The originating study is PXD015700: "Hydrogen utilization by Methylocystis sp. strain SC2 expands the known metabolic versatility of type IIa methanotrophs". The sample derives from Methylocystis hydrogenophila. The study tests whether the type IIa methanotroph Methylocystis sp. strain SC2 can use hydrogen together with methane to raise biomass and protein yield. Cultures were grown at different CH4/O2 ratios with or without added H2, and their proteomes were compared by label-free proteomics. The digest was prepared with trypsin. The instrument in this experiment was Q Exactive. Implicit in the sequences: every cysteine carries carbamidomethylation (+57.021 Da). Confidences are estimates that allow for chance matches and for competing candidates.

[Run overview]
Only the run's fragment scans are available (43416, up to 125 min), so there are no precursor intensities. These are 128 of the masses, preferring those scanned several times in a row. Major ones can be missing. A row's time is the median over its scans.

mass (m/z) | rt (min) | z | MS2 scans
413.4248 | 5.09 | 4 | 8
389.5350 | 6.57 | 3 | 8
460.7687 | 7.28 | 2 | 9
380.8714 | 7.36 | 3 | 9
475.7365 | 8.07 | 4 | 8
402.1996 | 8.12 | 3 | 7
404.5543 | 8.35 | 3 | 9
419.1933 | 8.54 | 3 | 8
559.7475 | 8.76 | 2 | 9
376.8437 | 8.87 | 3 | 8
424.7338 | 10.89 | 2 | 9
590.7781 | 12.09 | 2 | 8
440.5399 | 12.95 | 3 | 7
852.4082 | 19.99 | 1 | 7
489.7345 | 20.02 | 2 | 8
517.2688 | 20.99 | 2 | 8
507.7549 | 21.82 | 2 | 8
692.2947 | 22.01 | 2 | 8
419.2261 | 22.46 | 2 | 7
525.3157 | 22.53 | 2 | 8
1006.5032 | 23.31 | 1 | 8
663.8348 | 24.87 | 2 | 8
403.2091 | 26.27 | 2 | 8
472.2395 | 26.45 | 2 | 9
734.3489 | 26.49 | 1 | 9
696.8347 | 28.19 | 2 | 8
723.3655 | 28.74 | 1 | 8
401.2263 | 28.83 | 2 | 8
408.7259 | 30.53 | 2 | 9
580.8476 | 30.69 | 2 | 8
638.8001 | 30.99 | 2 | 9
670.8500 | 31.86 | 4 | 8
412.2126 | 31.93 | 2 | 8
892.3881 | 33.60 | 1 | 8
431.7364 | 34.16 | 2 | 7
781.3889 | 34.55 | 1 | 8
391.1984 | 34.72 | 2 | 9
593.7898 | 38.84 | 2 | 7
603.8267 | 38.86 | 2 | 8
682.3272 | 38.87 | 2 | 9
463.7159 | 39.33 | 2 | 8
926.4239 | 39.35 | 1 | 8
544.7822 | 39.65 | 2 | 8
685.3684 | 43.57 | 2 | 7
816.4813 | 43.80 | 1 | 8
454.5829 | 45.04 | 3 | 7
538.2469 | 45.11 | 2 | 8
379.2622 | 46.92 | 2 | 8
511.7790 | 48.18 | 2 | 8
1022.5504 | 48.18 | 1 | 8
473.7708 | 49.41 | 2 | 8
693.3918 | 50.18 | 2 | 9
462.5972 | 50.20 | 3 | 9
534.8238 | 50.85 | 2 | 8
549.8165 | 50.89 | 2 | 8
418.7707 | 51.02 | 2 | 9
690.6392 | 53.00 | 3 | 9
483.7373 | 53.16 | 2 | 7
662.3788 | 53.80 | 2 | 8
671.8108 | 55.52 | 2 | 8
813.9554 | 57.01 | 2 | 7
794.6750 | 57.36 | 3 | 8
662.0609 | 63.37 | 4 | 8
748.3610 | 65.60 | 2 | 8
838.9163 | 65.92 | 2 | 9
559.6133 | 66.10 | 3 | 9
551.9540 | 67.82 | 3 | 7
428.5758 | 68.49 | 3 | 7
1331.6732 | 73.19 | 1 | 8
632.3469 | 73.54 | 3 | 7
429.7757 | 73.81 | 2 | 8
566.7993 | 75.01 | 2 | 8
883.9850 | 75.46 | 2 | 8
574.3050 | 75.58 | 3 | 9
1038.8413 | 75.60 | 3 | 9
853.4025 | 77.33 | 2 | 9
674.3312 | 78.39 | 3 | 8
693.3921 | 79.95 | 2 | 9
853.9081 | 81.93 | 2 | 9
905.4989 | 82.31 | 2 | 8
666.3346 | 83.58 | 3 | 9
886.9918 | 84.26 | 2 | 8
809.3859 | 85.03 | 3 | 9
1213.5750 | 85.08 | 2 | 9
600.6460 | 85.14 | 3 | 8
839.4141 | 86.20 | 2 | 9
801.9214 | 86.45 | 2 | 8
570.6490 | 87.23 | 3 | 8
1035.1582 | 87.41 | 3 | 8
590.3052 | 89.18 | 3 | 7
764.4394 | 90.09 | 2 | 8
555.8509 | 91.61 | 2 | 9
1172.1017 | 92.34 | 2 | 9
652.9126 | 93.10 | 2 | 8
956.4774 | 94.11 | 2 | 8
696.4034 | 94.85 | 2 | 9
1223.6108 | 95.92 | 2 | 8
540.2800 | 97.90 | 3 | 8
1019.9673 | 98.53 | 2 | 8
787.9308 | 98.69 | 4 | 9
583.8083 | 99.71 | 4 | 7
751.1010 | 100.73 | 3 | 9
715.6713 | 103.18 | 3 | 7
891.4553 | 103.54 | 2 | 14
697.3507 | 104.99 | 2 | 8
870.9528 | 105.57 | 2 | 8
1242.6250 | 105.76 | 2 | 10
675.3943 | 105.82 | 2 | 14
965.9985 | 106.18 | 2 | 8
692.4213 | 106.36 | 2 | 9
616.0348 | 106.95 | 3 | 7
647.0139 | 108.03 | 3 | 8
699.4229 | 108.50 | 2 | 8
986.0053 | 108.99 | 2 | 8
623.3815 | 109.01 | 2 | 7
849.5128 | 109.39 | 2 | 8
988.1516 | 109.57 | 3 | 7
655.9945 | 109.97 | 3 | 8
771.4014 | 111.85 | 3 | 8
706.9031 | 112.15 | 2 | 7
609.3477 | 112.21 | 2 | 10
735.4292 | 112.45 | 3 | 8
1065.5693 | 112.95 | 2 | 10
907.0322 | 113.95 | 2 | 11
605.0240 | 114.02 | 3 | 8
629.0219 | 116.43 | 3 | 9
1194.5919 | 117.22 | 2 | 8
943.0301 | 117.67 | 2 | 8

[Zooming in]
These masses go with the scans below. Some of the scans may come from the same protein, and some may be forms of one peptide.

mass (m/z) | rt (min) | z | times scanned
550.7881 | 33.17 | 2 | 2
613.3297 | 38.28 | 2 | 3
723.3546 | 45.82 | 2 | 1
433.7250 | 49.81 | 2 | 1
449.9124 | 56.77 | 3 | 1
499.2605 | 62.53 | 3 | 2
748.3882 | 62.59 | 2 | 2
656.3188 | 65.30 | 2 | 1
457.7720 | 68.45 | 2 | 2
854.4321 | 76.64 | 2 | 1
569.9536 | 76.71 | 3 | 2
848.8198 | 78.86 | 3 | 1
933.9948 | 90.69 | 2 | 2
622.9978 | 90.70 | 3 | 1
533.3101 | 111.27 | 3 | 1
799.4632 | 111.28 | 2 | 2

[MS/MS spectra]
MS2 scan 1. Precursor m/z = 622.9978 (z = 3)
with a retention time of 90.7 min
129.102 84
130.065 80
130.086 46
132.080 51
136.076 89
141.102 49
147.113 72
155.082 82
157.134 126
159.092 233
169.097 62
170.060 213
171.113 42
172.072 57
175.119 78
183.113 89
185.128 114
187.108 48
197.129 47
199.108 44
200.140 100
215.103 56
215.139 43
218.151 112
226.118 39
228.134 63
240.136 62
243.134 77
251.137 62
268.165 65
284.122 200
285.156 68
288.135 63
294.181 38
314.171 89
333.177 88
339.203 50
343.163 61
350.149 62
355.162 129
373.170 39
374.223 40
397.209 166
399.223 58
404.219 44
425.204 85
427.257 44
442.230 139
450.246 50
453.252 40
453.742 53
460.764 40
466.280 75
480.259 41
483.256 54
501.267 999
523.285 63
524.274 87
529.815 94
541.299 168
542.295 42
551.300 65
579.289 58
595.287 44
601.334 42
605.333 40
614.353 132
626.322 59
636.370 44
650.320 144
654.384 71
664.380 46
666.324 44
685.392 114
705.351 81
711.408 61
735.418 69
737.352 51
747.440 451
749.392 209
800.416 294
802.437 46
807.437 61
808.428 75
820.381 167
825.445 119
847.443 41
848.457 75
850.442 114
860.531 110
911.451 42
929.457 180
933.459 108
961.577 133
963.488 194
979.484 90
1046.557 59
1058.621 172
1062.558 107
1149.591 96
Annotated peaks: 147.113: y1 +K | 218.151: y2 +A | 333.177: y3 +D | 404.219: y4 +A | 501.267: y5 +P | 251.137: y5²⁺ | 614.353: y6 +I | 685.392: y7 +A | 800.416: y8 +D | 929.457: y9 +E | 228.134: b2 +QV | 343.163: b3 +D | 442.230: b4 +V | 541.299: b5 +V | 654.384: b6 +L | 711.408: b7 +G | 825.445: b8 +N | 129.102: y1-H2O | 130.086: y1-NH3 | 483.256: y5-H2O | 911.451: y9-H2O | 425.204: b4-NH3 | 523.285: b5-H2O | 524.274: b5-NH3 | 636.370: b6-H2O | 807.437: b8-H2O | 808.428: b8-NH3 | 200.140: a2 | 284.122: int. PAD | 285.156: int. LGN | 314.171: int. VDV | 355.162: int. PADA | 397.209: int. DAIP | 427.257: int. DVVL
First choice: QVDVVLGNLEDAIPADAK
Assignment confidence: 0.99
Source protein: CoA ester lyase (F7D13_08885, A0ABX6EJL8, Methylocystis rosea)

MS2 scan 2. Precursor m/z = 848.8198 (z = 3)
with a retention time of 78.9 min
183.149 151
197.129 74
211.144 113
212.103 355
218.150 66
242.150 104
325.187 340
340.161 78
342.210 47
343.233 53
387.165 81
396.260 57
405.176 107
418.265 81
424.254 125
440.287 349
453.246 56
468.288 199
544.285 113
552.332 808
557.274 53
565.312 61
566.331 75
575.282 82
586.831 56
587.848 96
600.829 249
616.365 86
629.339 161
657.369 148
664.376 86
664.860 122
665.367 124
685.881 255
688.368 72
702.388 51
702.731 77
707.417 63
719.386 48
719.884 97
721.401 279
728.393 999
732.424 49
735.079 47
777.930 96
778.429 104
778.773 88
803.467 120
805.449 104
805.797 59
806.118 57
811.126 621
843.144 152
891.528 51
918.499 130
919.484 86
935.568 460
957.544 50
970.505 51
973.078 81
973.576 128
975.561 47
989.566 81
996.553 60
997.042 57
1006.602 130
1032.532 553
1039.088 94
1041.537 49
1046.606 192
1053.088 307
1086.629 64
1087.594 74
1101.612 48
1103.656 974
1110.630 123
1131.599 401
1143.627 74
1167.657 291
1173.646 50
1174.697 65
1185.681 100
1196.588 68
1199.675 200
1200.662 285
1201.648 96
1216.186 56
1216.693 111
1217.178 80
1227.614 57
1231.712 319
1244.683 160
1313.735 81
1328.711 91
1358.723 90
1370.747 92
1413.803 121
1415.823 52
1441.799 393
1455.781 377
Annotated peaks: 343.233: y3 +PVK | 440.287: y4 +P | 935.568: y8 | 468.288: y8²⁺ | 1006.602: y9 +A | 1103.656: y10 +P | 552.332: y10²⁺ | 1174.697: y11 +A | 587.848: y11²⁺ | 1231.712: y12 +G | 616.365: y12²⁺ | 1415.823: y14 +AI | 973.078: y18²⁺ | 1046.606: y19²⁺ +F | 1110.630: y20²⁺ +Q | 1167.657: y21²⁺ +N | 778.773: y21³⁺ | 1216.186: y22²⁺ +P | 811.126: y22³⁺ | 211.144: b2 +LP | 325.187: b3 +N | 453.246: b4 +Q | 919.484: b7 +FYR | 565.312: b9²⁺ +PL | 1200.662: b10 +A | 600.829: b10²⁺ | 1313.735: b11 +I | 657.369: b11²⁺ | 1370.747: b12 +G | 685.881: b12²⁺ | 1441.799: b13 +A | 721.401: b13²⁺ | 805.449: b15²⁺ +PA | 1053.088: b19²⁺ | 1101.612: b20²⁺ +P | 1199.675: b22²⁺ +PV | 707.417: y6-H2O | 989.566: y9-NH3 | 1086.629: y10-NH3 | 183.149: a2 | 1413.803: a13 | 843.144: precursor-NH3³⁺ | 197.129: int. PV | 212.103: int. PN | 242.150: int. AIG | 340.161: int. PNQ | 664.376: int. PAPLRE | 973.576: y18²⁺ 13C | 1216.693: y22²⁺ 13C
First choice: LPNQFYRPLAIGAPAPLREPPVK
Assignment confidence: 0.99
Source protein: CoA ester lyase (F7D13_08885, A0ABX6EJL8, Methylocystis rosea)

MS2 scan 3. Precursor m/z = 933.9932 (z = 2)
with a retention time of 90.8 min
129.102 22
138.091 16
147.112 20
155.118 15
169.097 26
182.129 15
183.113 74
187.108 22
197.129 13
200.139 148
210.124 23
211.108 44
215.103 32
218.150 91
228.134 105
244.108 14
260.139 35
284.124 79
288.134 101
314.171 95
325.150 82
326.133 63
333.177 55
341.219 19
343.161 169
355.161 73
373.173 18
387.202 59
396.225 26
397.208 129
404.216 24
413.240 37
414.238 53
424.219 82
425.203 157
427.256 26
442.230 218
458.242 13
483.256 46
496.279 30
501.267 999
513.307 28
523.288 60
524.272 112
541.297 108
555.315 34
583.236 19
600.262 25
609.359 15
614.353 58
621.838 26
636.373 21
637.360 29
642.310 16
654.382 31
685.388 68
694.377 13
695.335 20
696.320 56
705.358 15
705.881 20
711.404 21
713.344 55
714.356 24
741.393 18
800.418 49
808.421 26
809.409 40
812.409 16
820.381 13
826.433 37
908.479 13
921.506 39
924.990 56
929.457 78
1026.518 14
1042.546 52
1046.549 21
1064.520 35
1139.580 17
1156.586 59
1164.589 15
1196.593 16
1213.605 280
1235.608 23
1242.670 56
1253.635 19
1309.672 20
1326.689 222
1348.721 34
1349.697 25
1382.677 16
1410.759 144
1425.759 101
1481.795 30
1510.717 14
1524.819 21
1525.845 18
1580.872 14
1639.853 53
The same neutral mass as scan 1, in a different charge state and at about the same time. Recurring here: that scan's y2, y3, y4, y5, y6, y7, y8 and y9.
Annotated peaks: 147.112: y1 +K | 218.150: y2 +A | 333.177: y3 +D | 404.216: y4 +A | 501.267: y5 +P | 614.353: y6 +I | 685.388: y7 +A | 800.418: y8 +D | 929.457: y9 +E | 1042.546: y10 +L | 1156.586: y11 +N | 1213.605: y12 +G | 1326.689: y13 +L | 1425.759: y14 +V | 1524.819: y15 +V | 1639.853: y16 +D | 228.134: b2 +QV | 343.161: b3 +D | 442.230: b4 +V | 541.297: b5 +V | 654.382: b6 +L | 711.404: b7 +G | 1253.635: b12 | 129.102: y1-H2O | 483.256: y5-H2O | 1309.672: y13-NH3 | 210.124: b2-H2O | 211.108: b2-NH3 | 325.150: b3-H2O | 326.133: b3-NH3 | 424.219: b4-H2O | 425.203: b4-NH3 | 523.288: b5-H2O | 524.272: b5-NH3 | 636.373: b6-H2O | 637.360: b6-NH3 | 694.377: b7-NH3 | 808.421: b8-NH3 | 921.506: b9-NH3 | 1164.589: b11-H2O | 1348.721: b13-H2O | 1349.697: b13-NH3 | 200.139: a2 | 414.238: a4 | 924.990: precursor-H2O²⁺ | 169.097: int. PA | 187.108: int. VD-CO | 215.103: int. VD | 284.124: int. PAD | 314.171: int. VDV | 355.161: int. PADA | 397.208: int. DAIP | 413.240: int. VDVV | 427.256: int. DVVL
First choice: QVDVVLGNLEDAIPADAK
Assignment confidence: 0.99
Source protein: CoA ester lyase (F7D13_08885, A0ABX6EJL8, Methylocystis rosea)

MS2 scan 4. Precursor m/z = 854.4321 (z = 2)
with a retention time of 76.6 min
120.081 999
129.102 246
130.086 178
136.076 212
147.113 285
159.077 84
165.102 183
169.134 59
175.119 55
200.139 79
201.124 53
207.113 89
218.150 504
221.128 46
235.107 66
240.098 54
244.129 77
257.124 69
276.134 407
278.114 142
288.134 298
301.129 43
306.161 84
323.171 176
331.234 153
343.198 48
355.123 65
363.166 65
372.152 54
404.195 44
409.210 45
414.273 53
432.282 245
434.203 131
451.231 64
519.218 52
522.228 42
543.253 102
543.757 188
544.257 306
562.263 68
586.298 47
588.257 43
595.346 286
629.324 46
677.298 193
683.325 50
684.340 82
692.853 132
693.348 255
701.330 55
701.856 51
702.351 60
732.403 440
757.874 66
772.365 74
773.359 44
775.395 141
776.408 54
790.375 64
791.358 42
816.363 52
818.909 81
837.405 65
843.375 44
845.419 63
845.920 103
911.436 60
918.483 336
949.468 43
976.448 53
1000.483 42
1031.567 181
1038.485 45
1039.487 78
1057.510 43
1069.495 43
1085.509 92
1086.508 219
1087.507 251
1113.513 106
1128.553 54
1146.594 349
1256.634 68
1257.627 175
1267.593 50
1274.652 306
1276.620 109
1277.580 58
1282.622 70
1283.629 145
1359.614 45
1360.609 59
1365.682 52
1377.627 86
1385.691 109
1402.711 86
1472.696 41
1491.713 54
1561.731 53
Annotated peaks: 147.113: y1 +K | 218.150: y2 +A | 331.234: y3 +I | 432.282: y4 +T | 595.346: y5 +Y | 732.403: y6 +H | 918.483: y7 +W | 1031.567: y8 +L | 1146.594: y9 +D | 1274.652: y10 +Q | 1402.711: y11 +Q | 701.856: y11²⁺ | 775.395: y12²⁺ +F | 818.909: y13²⁺ +S | 159.077: b2 +AS | 434.203: b4 +FQ | 562.263: b5 +Q | 790.375: b7 +DL | 976.448: b8 +W | 1113.513: b9 +H | 1377.627: b11 +YT | 1561.731: b13 +IA | 129.102: y1-H2O | 130.086: y1-NH3 | 200.139: y2-H2O | 201.124: y2-NH3 | 414.273: y4-H2O | 451.231: y7-NH3²⁺ | 1256.634: y10-H2O | 1257.627: y10-NH3 | 1385.691: y11-NH3 | 692.853: y11-H2O²⁺ | 693.348: y11-NH3²⁺ | 288.134: b3-H2O | 772.365: b7-H2O | 1359.614: b11-H2O | 1472.696: b12-H2O | 1085.509: a9 | 845.419: precursor-H2O²⁺ | 845.920: precursor-NH3²⁺ | 207.113: int. SF-CO | 235.107: int. SF | 257.124: int. QQ | 276.134: int. FQ | 301.129: int. HY | 363.166: int. SFQ | 372.152: int. QQD | 404.195: int. FQQ | 519.218: int. FQQD | 543.253: int. QDLW | 588.257: int. WHYT | 120.081: immonium F | 136.076: immonium Y | 1360.609: b11-H2O 13C
First choice: ASFQQDLWHYTIAK
Assignment confidence: 0.90
Source protein: CoA ester lyase (F7D13_08885, A0ABX6EJL8, Methylocystis rosea)

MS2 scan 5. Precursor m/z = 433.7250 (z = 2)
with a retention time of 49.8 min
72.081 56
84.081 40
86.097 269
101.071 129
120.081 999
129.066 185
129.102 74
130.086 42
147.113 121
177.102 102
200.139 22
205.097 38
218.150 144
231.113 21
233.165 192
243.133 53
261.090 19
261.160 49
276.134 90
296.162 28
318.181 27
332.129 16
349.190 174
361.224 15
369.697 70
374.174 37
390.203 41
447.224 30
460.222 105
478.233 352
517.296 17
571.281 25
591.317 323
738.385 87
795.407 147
Annotated peaks: 147.113: y1 +K | 218.150: y2 +A | 349.190: y3 +M | 478.233: y4 +E | 591.317: y5 +I | 296.162: y5²⁺ | 738.385: y6 +F | 369.697: y6²⁺ | 795.407: y7 +G | 129.066: b2 +AG | 276.134: b3 +F | 129.102: y1-H2O | 130.086: y1-NH3 | 200.139: y2-H2O | 460.222: y4-H2O | 101.071: a2 | 177.102: int. GF-CO | 205.097: int. GF | 233.165: int. FI-CO | 243.133: int. IE | 261.090: int. EM | 261.160: int. FI | 318.181: int. GFI | 332.129: int. EMA | 374.174: int. IEM | 390.203: int. FIE | 447.224: int. GFIE | 84.081: immonium K-NH3 | 86.097: immonium L/I | 120.081: immonium F
First choice: AGFIEMAK
Assignment confidence: 0.99
Source protein: CoA ester lyase (F7D13_08885, A0ABX6EJL8, Methylocystis rosea)

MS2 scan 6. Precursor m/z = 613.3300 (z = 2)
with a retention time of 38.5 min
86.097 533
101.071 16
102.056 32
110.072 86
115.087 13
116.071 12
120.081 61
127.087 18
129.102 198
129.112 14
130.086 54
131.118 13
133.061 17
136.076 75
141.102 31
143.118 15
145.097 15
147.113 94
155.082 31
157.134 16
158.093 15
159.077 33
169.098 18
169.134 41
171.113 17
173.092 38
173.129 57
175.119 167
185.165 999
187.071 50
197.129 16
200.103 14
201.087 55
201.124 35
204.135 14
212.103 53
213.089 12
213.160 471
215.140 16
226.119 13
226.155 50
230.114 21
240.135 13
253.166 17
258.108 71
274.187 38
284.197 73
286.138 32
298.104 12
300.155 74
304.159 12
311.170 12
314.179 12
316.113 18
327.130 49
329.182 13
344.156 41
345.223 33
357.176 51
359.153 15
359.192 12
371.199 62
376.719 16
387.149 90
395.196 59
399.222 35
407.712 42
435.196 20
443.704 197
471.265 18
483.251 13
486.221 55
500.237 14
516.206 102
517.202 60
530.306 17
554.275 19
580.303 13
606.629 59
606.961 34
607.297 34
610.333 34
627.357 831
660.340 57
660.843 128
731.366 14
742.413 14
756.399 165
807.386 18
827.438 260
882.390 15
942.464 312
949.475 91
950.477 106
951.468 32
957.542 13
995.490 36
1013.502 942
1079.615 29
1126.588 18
Annotated peaks: 175.119: y1 +R | 345.223: y3 +GL | 530.306: y5 +GQ | 627.357: y6 +P | 314.179: y6²⁺ | 756.399: y7 +E | 827.438: y8 +A | 942.464: y9 +D | 1013.502: y10 +A | 1126.588: y11 +I | 213.160: b2 +VI | 284.197: b3 +A | 399.222: b4 +D | 158.093: y1-NH3 | 610.333: y6-NH3 | 995.490: y10-H2O | 185.165: a2 | 127.087: int. PG-CO | 143.118: int. GL-CO | 155.082: int. PG | 159.077: int. AD-CO | 171.113: int. GL | 173.092: int. AE-CO | 187.071: int. AD | 201.087: int. AE | 258.108: int. ADA | 298.104: int. DAE-H2O | 300.155: int. IAD | 316.113: int. DAE | 387.149: int. ADAE | 86.097: immonium L/I | 101.071: immonium Q | 102.056: immonium E
First choice: VIADAEPGQGLR
Assignment confidence: 0.99
Source protein: CoA ester lyase (F7D13_08885, A0ABX6EJL8, Methylocystis rosea)

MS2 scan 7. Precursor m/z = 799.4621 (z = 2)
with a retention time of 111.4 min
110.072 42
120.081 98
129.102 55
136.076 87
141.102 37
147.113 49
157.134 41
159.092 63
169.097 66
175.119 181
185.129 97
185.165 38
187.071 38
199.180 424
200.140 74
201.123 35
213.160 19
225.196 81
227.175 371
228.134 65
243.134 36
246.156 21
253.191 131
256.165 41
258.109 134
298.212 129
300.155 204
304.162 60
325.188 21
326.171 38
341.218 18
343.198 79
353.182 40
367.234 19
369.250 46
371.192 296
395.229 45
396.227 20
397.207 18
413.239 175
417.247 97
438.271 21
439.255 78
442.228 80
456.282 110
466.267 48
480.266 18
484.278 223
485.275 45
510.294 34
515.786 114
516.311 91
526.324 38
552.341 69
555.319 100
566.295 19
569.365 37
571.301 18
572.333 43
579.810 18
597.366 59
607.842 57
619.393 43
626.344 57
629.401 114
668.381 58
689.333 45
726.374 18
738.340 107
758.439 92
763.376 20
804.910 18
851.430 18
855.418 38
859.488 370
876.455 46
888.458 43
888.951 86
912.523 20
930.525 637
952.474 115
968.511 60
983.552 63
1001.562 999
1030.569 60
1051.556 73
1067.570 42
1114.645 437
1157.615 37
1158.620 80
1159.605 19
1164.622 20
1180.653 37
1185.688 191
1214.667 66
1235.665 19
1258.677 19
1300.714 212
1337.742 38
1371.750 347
Annotated peaks: 175.119: y1 +R | 304.162: y2 +E | 417.247: y3 +L | 516.311: y4 +V | 629.401: y5 +L | 758.439: y6 +E | 859.488: y7 +T | 930.525: y8 +A | 1001.562: y9 +A | 1114.645: y10 +L | 1185.688: y11 +A | 1300.714: y12 +D | 1371.750: y13 +A | 227.175: b2 +LL | 298.212: b3 +A | 413.239: b4 +D | 484.278: b5 +A | 597.366: b6 +L | 912.523: y8-H2O | 983.552: y9-H2O | 395.229: b4-H2O | 466.267: b5-H2O | 199.180: a2 | 456.282: a5 | 569.365: a6 | 157.134: int. LA-CO | 185.129: int. LA | 185.165: int. LV-CO | 187.071: int. AD | 213.160: int. LV | 243.134: int. EL | 256.165: int. ALA | 258.109: int. ADA | 300.155: int. LAD | 371.192: int. LADA
First choice: LLADALAATELVLER
Assignment confidence: 0.99
Source protein: histidine kinase (EHO51_05710, A0A3G8M4M7, Methylocystis rosea)

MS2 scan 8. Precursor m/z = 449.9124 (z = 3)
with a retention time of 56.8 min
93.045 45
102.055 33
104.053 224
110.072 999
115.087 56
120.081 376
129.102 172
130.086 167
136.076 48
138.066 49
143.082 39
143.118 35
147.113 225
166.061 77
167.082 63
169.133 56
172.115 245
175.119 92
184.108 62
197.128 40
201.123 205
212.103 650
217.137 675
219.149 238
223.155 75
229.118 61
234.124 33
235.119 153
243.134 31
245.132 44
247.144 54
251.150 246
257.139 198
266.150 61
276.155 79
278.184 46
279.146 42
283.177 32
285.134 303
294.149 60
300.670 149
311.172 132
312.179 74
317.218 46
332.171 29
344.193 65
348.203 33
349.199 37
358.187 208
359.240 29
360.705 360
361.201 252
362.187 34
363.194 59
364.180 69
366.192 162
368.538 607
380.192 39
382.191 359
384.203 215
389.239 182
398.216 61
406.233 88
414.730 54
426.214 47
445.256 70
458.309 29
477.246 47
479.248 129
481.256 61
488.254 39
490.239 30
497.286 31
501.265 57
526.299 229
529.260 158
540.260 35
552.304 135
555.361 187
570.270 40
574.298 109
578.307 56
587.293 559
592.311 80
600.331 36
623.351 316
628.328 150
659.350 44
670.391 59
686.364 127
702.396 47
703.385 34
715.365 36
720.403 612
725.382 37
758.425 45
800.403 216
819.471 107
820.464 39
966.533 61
Annotated peaks: 147.113: y1 +K | 276.155: y2 +E | 389.239: y3 +L | 526.299: y4 +H | 623.351: y5 +P | 312.179: y5²⁺ | 720.403: y6 +P | 360.705: y6²⁺ | 819.471: y7 +V | 966.533: y8 +F | 552.304: y9²⁺ +H | 368.538: y9³⁺ | 406.233: y10³⁺ +I | 245.132: b2 +MI | 382.191: b3 +H | 529.260: b4 +F | 628.328: b5 +V | 725.382: b6 +P | 363.194: b6²⁺ | 129.102: y1-H2O | 130.086: y1-NH3 | 702.396: y6-H2O | 600.331: y10-NH3²⁺ | 364.180: b3-H2O | 592.311: b10-H2O²⁺ | 217.137: a2 | 501.265: a4 | 169.133: int. VP-CO | 197.128: int. VP | 219.149: int. FV-CO | 223.155: int. IH-CO | 235.119: int. PH | 243.134: int. LE | 247.144: int. FV | 251.150: int. IH | 257.139: int. HF-CO | 285.134: int. HF | 332.171: int. PPH | 348.203: int. PHL | 380.192: int. HLE | 384.203: int. HFV | 398.216: int. IHF | 445.256: int. PPHL | 477.246: int. PHLE | 481.256: int. HFVP | 497.286: int. IHFV | 574.298: int. PPHLE | 102.055: immonium E | 104.053: immonium M | 110.072: immonium H | 120.081: immonium F
First choice: MIHFVPPHLEK
Assignment confidence: 0.99
Source protein: CoA ester lyase (F7D13_08885, A0ABX6EJL8, Methylocystis rosea)
Likely co-fragmented peptide: DLDPVALR/2 at m/z 449.75, with 175.119: y1 | 229.118: b2 | 359.240: y3 | 458.309: y4 | 555.361: y5 | 670.391: y6

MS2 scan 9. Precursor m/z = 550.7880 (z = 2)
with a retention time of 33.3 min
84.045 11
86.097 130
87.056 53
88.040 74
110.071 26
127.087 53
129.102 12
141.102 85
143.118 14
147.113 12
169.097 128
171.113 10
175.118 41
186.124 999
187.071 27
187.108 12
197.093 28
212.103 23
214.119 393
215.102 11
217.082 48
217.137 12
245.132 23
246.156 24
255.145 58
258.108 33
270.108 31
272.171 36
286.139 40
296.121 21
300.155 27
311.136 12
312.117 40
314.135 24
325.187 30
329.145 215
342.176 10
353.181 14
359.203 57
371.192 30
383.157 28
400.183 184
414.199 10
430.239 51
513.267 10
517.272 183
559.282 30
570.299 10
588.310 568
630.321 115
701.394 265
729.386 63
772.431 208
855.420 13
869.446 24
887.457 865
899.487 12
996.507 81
Annotated peaks: 175.118: y1 +R | 272.171: y2 +P | 359.203: y3 +S | 430.239: y4 +A | 517.272: y5 +S | 588.310: y6 +A | 701.394: y7 +I | 772.431: y8 +A | 887.457: y9 +D | 214.119: b2 +NV | 329.145: b3 +D | 400.183: b4 +A | 513.267: b5 +I | 255.145: y2-NH3 | 342.176: y3-NH3 | 570.299: y6-H2O | 869.446: y9-H2O | 197.093: b2-NH3 | 311.136: b3-H2O | 312.117: b3-NH3 | 383.157: b4-NH3 | 87.056: a1 | 186.124: a2 | 187.071: int. DA | 187.108: int. VD-CO | 215.102: int. VD | 286.139: int. VDA | 300.155: int. DAI | 371.192: int. DAIA | 86.097: immonium L/I | 88.040: immonium D
First choice: NVDAIASASPR
Assignment confidence: 0.99
Source protein: CoA ester lyase (F7D13_08885, A0ABX6EJL8, Methylocystis rosea)

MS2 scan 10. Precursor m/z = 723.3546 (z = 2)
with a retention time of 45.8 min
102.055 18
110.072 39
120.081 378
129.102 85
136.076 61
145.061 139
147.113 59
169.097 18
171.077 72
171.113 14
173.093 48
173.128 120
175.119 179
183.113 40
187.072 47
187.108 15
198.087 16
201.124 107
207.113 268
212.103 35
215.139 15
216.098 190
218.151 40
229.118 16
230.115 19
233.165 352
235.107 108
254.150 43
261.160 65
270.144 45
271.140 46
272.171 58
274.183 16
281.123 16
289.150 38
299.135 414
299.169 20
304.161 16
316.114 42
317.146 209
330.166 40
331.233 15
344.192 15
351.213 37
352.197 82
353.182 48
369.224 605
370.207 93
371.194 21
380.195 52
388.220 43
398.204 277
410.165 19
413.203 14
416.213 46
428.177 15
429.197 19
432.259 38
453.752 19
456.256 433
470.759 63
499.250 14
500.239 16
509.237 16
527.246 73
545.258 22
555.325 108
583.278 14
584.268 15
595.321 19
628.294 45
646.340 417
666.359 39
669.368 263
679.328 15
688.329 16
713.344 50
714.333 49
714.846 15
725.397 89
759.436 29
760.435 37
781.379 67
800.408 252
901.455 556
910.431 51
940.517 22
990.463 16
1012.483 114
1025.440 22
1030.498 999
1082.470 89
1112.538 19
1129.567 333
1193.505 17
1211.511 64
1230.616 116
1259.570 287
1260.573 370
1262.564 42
Annotated peaks: 175.119: y1 +R | 272.171: y2 +P | 369.224: y3 +P | 456.256: y4 +S | 555.325: y5 +V | 669.368: y6 +N | 800.408: y7 +M | 901.455: y8 +T | 1030.498: y9 +E | 1129.567: y10 +V | 1230.616: y11 +T | 145.061: b2 +SG | 216.098: b3 +A | 317.146: b4 +T | 416.213: b5 +V | 545.258: b6 +E | 990.463: b10 | 351.213: y3-H2O | 352.197: y3-NH3 | 1012.483: y9-H2O | 1112.538: y10-NH3 | 198.087: b3-H2O | 299.135: b4-H2O | 398.204: b5-H2O | 527.246: b6-H2O | 628.294: b7-H2O | 289.150: a4 | 388.220: a5 | 714.846: precursor-NH3²⁺ | 169.097: int. VS-H2O | 173.093: int. AT | 173.128: int. TV-CO | 183.113: int. TV-H2O | 187.108: int. VS | 201.124: int. TV | 212.103: int. GAT-H2O | 229.118: int. VE | 230.115: int. GAT | 330.166: int. TVE | 102.055: immonium E
First choice: SGATVETMNVSPPR
Assignment confidence: 0.99
Source protein: histidine kinase (EHO51_05710, A0A3G8M4M7, Methylocystis rosea)

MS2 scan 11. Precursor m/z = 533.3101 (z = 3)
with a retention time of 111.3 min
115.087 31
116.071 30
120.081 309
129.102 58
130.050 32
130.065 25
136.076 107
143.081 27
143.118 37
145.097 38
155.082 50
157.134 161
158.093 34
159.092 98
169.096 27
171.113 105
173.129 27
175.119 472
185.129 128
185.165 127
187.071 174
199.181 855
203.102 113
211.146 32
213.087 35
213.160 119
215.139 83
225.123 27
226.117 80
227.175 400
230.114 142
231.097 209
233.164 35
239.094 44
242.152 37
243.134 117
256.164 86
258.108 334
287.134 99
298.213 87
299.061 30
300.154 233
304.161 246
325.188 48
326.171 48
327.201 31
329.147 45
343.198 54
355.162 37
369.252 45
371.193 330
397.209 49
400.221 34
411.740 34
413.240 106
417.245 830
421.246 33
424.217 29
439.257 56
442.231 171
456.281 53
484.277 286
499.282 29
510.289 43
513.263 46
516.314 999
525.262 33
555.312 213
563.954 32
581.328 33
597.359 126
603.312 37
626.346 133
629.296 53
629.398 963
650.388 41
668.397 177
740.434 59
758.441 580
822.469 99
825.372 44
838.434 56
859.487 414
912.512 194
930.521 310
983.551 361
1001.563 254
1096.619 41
Same neutral mass as scan 7, in a different charge state and at about the same time. Recurring here: scan 7's y2, y3, y4, y5, y6, y7, y8 and y9.
Annotated peaks: 175.119: y1 +R | 304.161: y2 +E | 417.245: y3 +L | 516.314: y4 +V | 629.398: y5 +L | 758.441: y6 +E | 859.487: y7 +T | 930.521: y8 +A | 1001.563: y9 +A | 227.175: b2 +LL | 298.213: b3 +A | 413.240: b4 +D | 484.277: b5 +A | 597.359: b6 +L | 668.397: b7 +A | 158.093: y1-NH3 | 287.134: y2-NH3 | 400.221: y3-NH3 | 499.282: y4-NH3 | 740.434: y6-H2O | 421.246: y7-H2O²⁺ | 912.512: y8-H2O | 983.551: y9-H2O | 650.388: b7-H2O | 822.469: b9-H2O | 199.181: a2 | 456.281: a5 | 115.087: int. AA-CO | 143.081: int. AA | 157.134: int. LA-CO | 185.129: int. LA | 185.165: int. LV-CO | 187.071: int. AD | 203.102: int. TE-CO | 213.087: int. TE-H2O | 213.160: int. LV | 215.139: int. EL-CO | 225.123: int. EL-H2O | 231.097: int. TE | 243.134: int. EL | 256.164: int. ALA | 258.108: int. ADA | 300.154: int. LAD | 327.201: int. ALAA | 371.193: int. LADA
First choice: LLADALAATELVLER
Assignment confidence: 0.99
Source protein: histidine kinase (EHO51_05710, A0A3G8M4M7, Methylocystis rosea)

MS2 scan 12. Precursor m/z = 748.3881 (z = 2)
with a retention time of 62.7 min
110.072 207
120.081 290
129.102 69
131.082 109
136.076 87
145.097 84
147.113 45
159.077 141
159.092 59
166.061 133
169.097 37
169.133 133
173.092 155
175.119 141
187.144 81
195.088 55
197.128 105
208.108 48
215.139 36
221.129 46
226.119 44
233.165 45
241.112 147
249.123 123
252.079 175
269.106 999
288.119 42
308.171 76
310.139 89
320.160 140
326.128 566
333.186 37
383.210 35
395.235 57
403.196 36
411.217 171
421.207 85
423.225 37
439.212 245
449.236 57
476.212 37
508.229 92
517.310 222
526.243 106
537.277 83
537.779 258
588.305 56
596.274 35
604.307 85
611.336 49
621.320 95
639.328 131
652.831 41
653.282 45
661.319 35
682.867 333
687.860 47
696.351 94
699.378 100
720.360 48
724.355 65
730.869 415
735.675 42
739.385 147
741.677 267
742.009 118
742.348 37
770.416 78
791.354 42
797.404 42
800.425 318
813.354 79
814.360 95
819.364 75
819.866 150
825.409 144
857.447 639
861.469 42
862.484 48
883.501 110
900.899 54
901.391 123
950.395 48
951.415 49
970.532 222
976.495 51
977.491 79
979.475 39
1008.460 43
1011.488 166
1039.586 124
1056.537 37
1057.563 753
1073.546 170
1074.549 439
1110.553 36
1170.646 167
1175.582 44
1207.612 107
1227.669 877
Annotated peaks: 175.119: y1 +R | 333.186: y3 +AS | 517.310: y5 +LA | 800.425: y8 +PAD | 857.447: y9 +G | 970.532: y10 +L | 1057.563: y11 +S | 1170.646: y12 +I | 1227.669: y13 +G | 682.867: y14²⁺ +H | 269.106: b2 +MH | 326.128: b3 +G | 439.212: b4 +I | 526.243: b5 +S | 639.328: b6 +L | 696.351: b7 +G | 979.475: b10 +PAD | 508.229: b5-H2O | 621.320: b6-H2O | 1074.549: b11-H2O | 241.112: a2 | 411.217: a4 | 611.336: a6 | 739.385: precursor-H2O²⁺ | 131.082: int. AS-CO | 159.077: int. AS | 169.097: int. PA | 195.088: int. HG | 226.119: int. GPA | 308.171: int. HGI | 110.072: immonium H
First choice: MHGISLGPADLAASR
Assignment confidence: 0.99
Source protein: CoA ester lyase (F7D13_08885, A0ABX6EJL8, Methylocystis rosea)

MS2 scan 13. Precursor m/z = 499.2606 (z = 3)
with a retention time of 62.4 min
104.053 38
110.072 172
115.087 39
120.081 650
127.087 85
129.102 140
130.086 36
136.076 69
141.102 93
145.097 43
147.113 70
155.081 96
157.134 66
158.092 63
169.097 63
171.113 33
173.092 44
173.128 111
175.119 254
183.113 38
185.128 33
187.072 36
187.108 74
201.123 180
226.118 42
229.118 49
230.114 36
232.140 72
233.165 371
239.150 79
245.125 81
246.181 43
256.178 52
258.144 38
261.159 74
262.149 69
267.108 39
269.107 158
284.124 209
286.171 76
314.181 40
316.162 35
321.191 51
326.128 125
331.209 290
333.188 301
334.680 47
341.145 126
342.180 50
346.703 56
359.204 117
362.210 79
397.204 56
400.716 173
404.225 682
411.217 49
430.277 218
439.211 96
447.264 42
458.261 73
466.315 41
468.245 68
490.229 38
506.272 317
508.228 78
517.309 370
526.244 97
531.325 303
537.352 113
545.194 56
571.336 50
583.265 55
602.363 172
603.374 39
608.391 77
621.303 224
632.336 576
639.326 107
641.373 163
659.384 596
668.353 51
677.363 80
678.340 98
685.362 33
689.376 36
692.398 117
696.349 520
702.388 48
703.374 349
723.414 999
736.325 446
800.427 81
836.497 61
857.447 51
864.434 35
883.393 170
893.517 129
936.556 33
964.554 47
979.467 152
The same neutral mass as scan 12, in a different charge state and at about the same time. Recurring here: that scan's b6, b7, b10, y1, y3, y5, y8 and y9.
Annotated peaks: 175.119: y1 +R | 262.149: y2 +S | 333.188: y3 +A | 404.225: y4 +A | 517.309: y5 +L | 632.336: y6 +D | 703.374: y7 +A | 800.427: y8 +P | 400.716: y8²⁺ | 857.447: y9 +G | 269.107: b2 +MH | 326.128: b3 +G | 439.211: b4 +I | 526.244: b5 +S | 639.326: b6 +L | 696.349: b7 +G | 397.204: b8²⁺ +P | 864.434: b9 +A | 979.467: b10 +D | 158.092: y1-NH3 | 245.125: y2-NH3 | 316.162: y3-NH3 | 685.362: y7-H2O | 678.340: b7-H2O | 411.217: a4 | 668.353: a7 | 226.118: int. GPA | 230.114: int. AAS | 258.144: int. GIS | 284.124: int. PAD | 341.145: int. GPAD | 468.245: int. PADLA | 104.053: immonium M | 110.072: immonium H
First choice: MHGISLGPADLAASR
Assignment confidence: 0.99
Source protein: CoA ester lyase (F7D13_08885, A0ABX6EJL8, Methylocystis rosea)

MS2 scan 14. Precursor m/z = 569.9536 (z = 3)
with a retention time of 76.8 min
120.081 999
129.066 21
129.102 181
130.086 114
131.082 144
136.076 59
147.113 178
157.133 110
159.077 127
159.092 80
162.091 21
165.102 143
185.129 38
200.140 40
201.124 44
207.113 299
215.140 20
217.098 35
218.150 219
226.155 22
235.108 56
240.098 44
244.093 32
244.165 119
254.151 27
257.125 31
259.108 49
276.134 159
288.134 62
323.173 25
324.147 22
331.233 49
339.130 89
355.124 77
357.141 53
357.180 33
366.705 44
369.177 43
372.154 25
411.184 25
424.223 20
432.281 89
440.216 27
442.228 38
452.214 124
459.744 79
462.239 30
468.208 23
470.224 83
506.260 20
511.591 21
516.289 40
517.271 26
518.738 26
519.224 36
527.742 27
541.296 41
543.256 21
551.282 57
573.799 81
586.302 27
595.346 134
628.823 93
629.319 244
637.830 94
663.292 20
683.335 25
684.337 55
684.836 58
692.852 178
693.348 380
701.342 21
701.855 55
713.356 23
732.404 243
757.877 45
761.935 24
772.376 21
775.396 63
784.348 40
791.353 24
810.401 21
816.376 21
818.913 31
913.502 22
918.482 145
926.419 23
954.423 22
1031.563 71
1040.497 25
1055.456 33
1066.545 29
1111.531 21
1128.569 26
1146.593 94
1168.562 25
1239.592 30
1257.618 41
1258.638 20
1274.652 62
The same neutral mass as scan 4, at another charge and at about the same time. Shared peaks include scan 4's y6, y7, y8, y9, y10, y11²⁺, y12²⁺ and y13²⁺.
Annotated peaks: 147.113: y1 +K | 218.150: y2 +A | 331.233: y3 +I | 432.281: y4 +T | 595.346: y5 +Y | 732.404: y6 +H | 366.705: y6²⁺ | 918.482: y7 +W | 459.744: y7²⁺ | 1031.563: y8 +L | 516.289: y8²⁺ | 1146.593: y9 +D | 573.799: y9²⁺ | 1274.652: y10 +Q | 637.830: y10²⁺ | 701.855: y11²⁺ +Q | 775.396: y12²⁺ +F | 818.913: y13²⁺ +S | 159.077: b2 +AS | 129.102: y1-H2O | 130.086: y1-NH3 | 200.140: y2-H2O | 201.124: y2-NH3 | 1257.618: y10-NH3 | 628.823: y10-H2O²⁺ | 629.319: y10-NH3²⁺ | 692.852: y11-H2O²⁺ | 693.348: y11-NH3²⁺ | 810.401: y13-NH3²⁺ | 288.134: b3-H2O | 131.082: a2 | 157.133: int. IA-CO | 185.129: int. IA | 207.113: int. SF-CO | 215.140: int. TI | 217.098: int. SF-H2O | 235.108: int. SF | 244.093: int. QD | 257.125: int. QQ | 276.134: int. FQ | 324.147: int. WH | 357.180: int. QDL | 372.154: int. QQD | 543.256: int. QDLW | 120.081: immonium F | 136.076: immonium Y | 159.092: immonium W
First choice: ASFQQDLWHYTIAK
Assignment confidence: 0.99
Source protein: CoA ester lyase (F7D13_08885, A0ABX6EJL8, Methylocystis rosea)

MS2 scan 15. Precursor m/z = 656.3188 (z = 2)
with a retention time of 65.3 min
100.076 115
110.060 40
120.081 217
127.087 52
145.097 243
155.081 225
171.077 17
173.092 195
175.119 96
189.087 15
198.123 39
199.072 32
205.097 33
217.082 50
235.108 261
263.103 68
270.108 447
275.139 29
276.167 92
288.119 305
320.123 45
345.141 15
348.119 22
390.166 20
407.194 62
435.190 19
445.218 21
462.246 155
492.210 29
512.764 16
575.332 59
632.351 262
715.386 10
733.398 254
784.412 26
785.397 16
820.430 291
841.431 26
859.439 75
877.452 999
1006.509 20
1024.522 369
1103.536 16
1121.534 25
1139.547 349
Annotated peaks: 175.119: y1 +R | 276.167: y2 +T | 462.246: y3 +W | 575.332: y4 +L | 632.351: y5 +G | 733.398: y6 +T | 820.430: y7 +S | 877.452: y8 +G | 1024.522: y9 +F | 512.764: y9²⁺ | 1139.547: y10 +D | 173.092: b2 +AT | 288.119: b3 +D | 435.190: b4 +F | 492.210: b5 +G | 445.218: y3-NH3 | 715.386: y6-H2O | 859.439: y8-H2O | 1006.509: y9-H2O | 1121.534: y10-H2O | 155.081: b2-H2O | 270.108: b3-H2O | 145.097: a2 | 407.194: a4 | 171.077: int. ST-H2O | 189.087: int. ST | 199.072: int. TD-H2O | 205.097: int. FG | 217.082: int. TD | 235.108: int. DF-CO | 263.103: int. DF | 320.123: int. DFG | 120.081: immonium F
First choice: ATDFGSTGLWTR
Assignment confidence: 0.99
Source protein: CoA ester lyase (F7D13_08885, A0ABX6EJL8, Methylocystis rosea)

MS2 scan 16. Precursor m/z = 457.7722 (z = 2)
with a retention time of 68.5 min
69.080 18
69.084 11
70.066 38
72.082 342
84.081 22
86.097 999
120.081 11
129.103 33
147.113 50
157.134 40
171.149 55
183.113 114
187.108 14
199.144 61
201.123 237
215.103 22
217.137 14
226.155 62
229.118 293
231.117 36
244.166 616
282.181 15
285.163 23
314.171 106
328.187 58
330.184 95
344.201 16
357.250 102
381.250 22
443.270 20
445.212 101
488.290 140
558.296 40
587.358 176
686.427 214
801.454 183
Annotated peaks: 147.113: y1 +K | 244.166: y2 +P | 357.250: y3 +L | 488.290: y4 +M | 587.358: y5 +V | 686.427: y6 +V | 801.454: y7 +D | 229.118: b2 +LD | 328.187: b3 +V | 558.296: b5 +VM | 129.103: y1-H2O | 226.155: y2-H2O | 201.123: a2 | 171.149: int. VV-CO | 187.108: int. DV-CO | 199.144: int. VV | 215.103: int. DV | 231.117: int. VM | 314.171: int. DVV | 330.184: int. VVM | 344.201: int. VML | 443.270: int. VVML | 445.212: int. DVVM | 70.066: immonium P | 72.082: immonium V | 84.081: immonium K-NH3 | 86.097: immonium L/I
First choice: LDVVMLPK
Assignment confidence: 0.99
Source protein: CoA ester lyase (F7D13_08885, A0ABX6EJL8, Methylocystis rosea)

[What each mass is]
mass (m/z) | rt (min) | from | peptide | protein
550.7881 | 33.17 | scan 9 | NVDAIASASPR | CoA ester lyase (A0ABX6EJL8)
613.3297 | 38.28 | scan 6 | VIADAEPGQGLR | CoA ester lyase (A0ABX6EJL8)
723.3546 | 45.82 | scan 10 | SGATVETMNVSPPR | histidine kinase (A0A3G8M4M7)
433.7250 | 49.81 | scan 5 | AGFIEMAK | CoA ester lyase (A0ABX6EJL8)
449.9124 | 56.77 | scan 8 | MIHFVPPHLEK | CoA ester lyase (A0ABX6EJL8)
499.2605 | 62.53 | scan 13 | MHGISLGPADLAASR | CoA ester lyase (A0ABX6EJL8)
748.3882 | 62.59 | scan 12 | MHGISLGPADLAASR | CoA ester lyase (A0ABX6EJL8)
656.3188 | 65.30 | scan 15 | ATDFGSTGLWTR | CoA ester lyase (A0ABX6EJL8)
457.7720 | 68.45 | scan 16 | LDVVMLPK | CoA ester lyase (A0ABX6EJL8)
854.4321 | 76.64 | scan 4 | ASFQQDLWHYTIAK | CoA ester lyase (A0ABX6EJL8)
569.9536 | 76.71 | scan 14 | ASFQQDLWHYTIAK | CoA ester lyase (A0ABX6EJL8)
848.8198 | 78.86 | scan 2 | LPNQFYRPLAIGAPAPLREPPVK | CoA ester lyase (A0ABX6EJL8)
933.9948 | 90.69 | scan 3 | QVDVVLGNLEDAIPADAK | CoA ester lyase (A0ABX6EJL8)
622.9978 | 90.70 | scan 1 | QVDVVLGNLEDAIPADAK | CoA ester lyase (A0ABX6EJL8)
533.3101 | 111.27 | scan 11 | LLADALAATELVLER | histidine kinase (A0A3G8M4M7)
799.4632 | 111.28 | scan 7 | LLADALAATELVLER | histidine kinase (A0A3G8M4M7)

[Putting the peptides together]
- Scans 1, 2, 3, 4, 5, 6, 8, 9, 12, 13, 14, 15 and 16: 10 peptides of CoA ester lyase (F7D13_08885, A0ABX6EJL8, Methylocystis rosea). These scans cover residues 3-25, 29-39, 50-67, 72-91, 115-122, 163-188 and 204-229 of its 347 residues.
- Scans 7, 10 and 11: 2 peptides of histidine kinase (EHO51_05710, A0A3G8M4M7, Methylocystis rosea). These scans cover residues 186-200 and 403-416 of its 444 residues.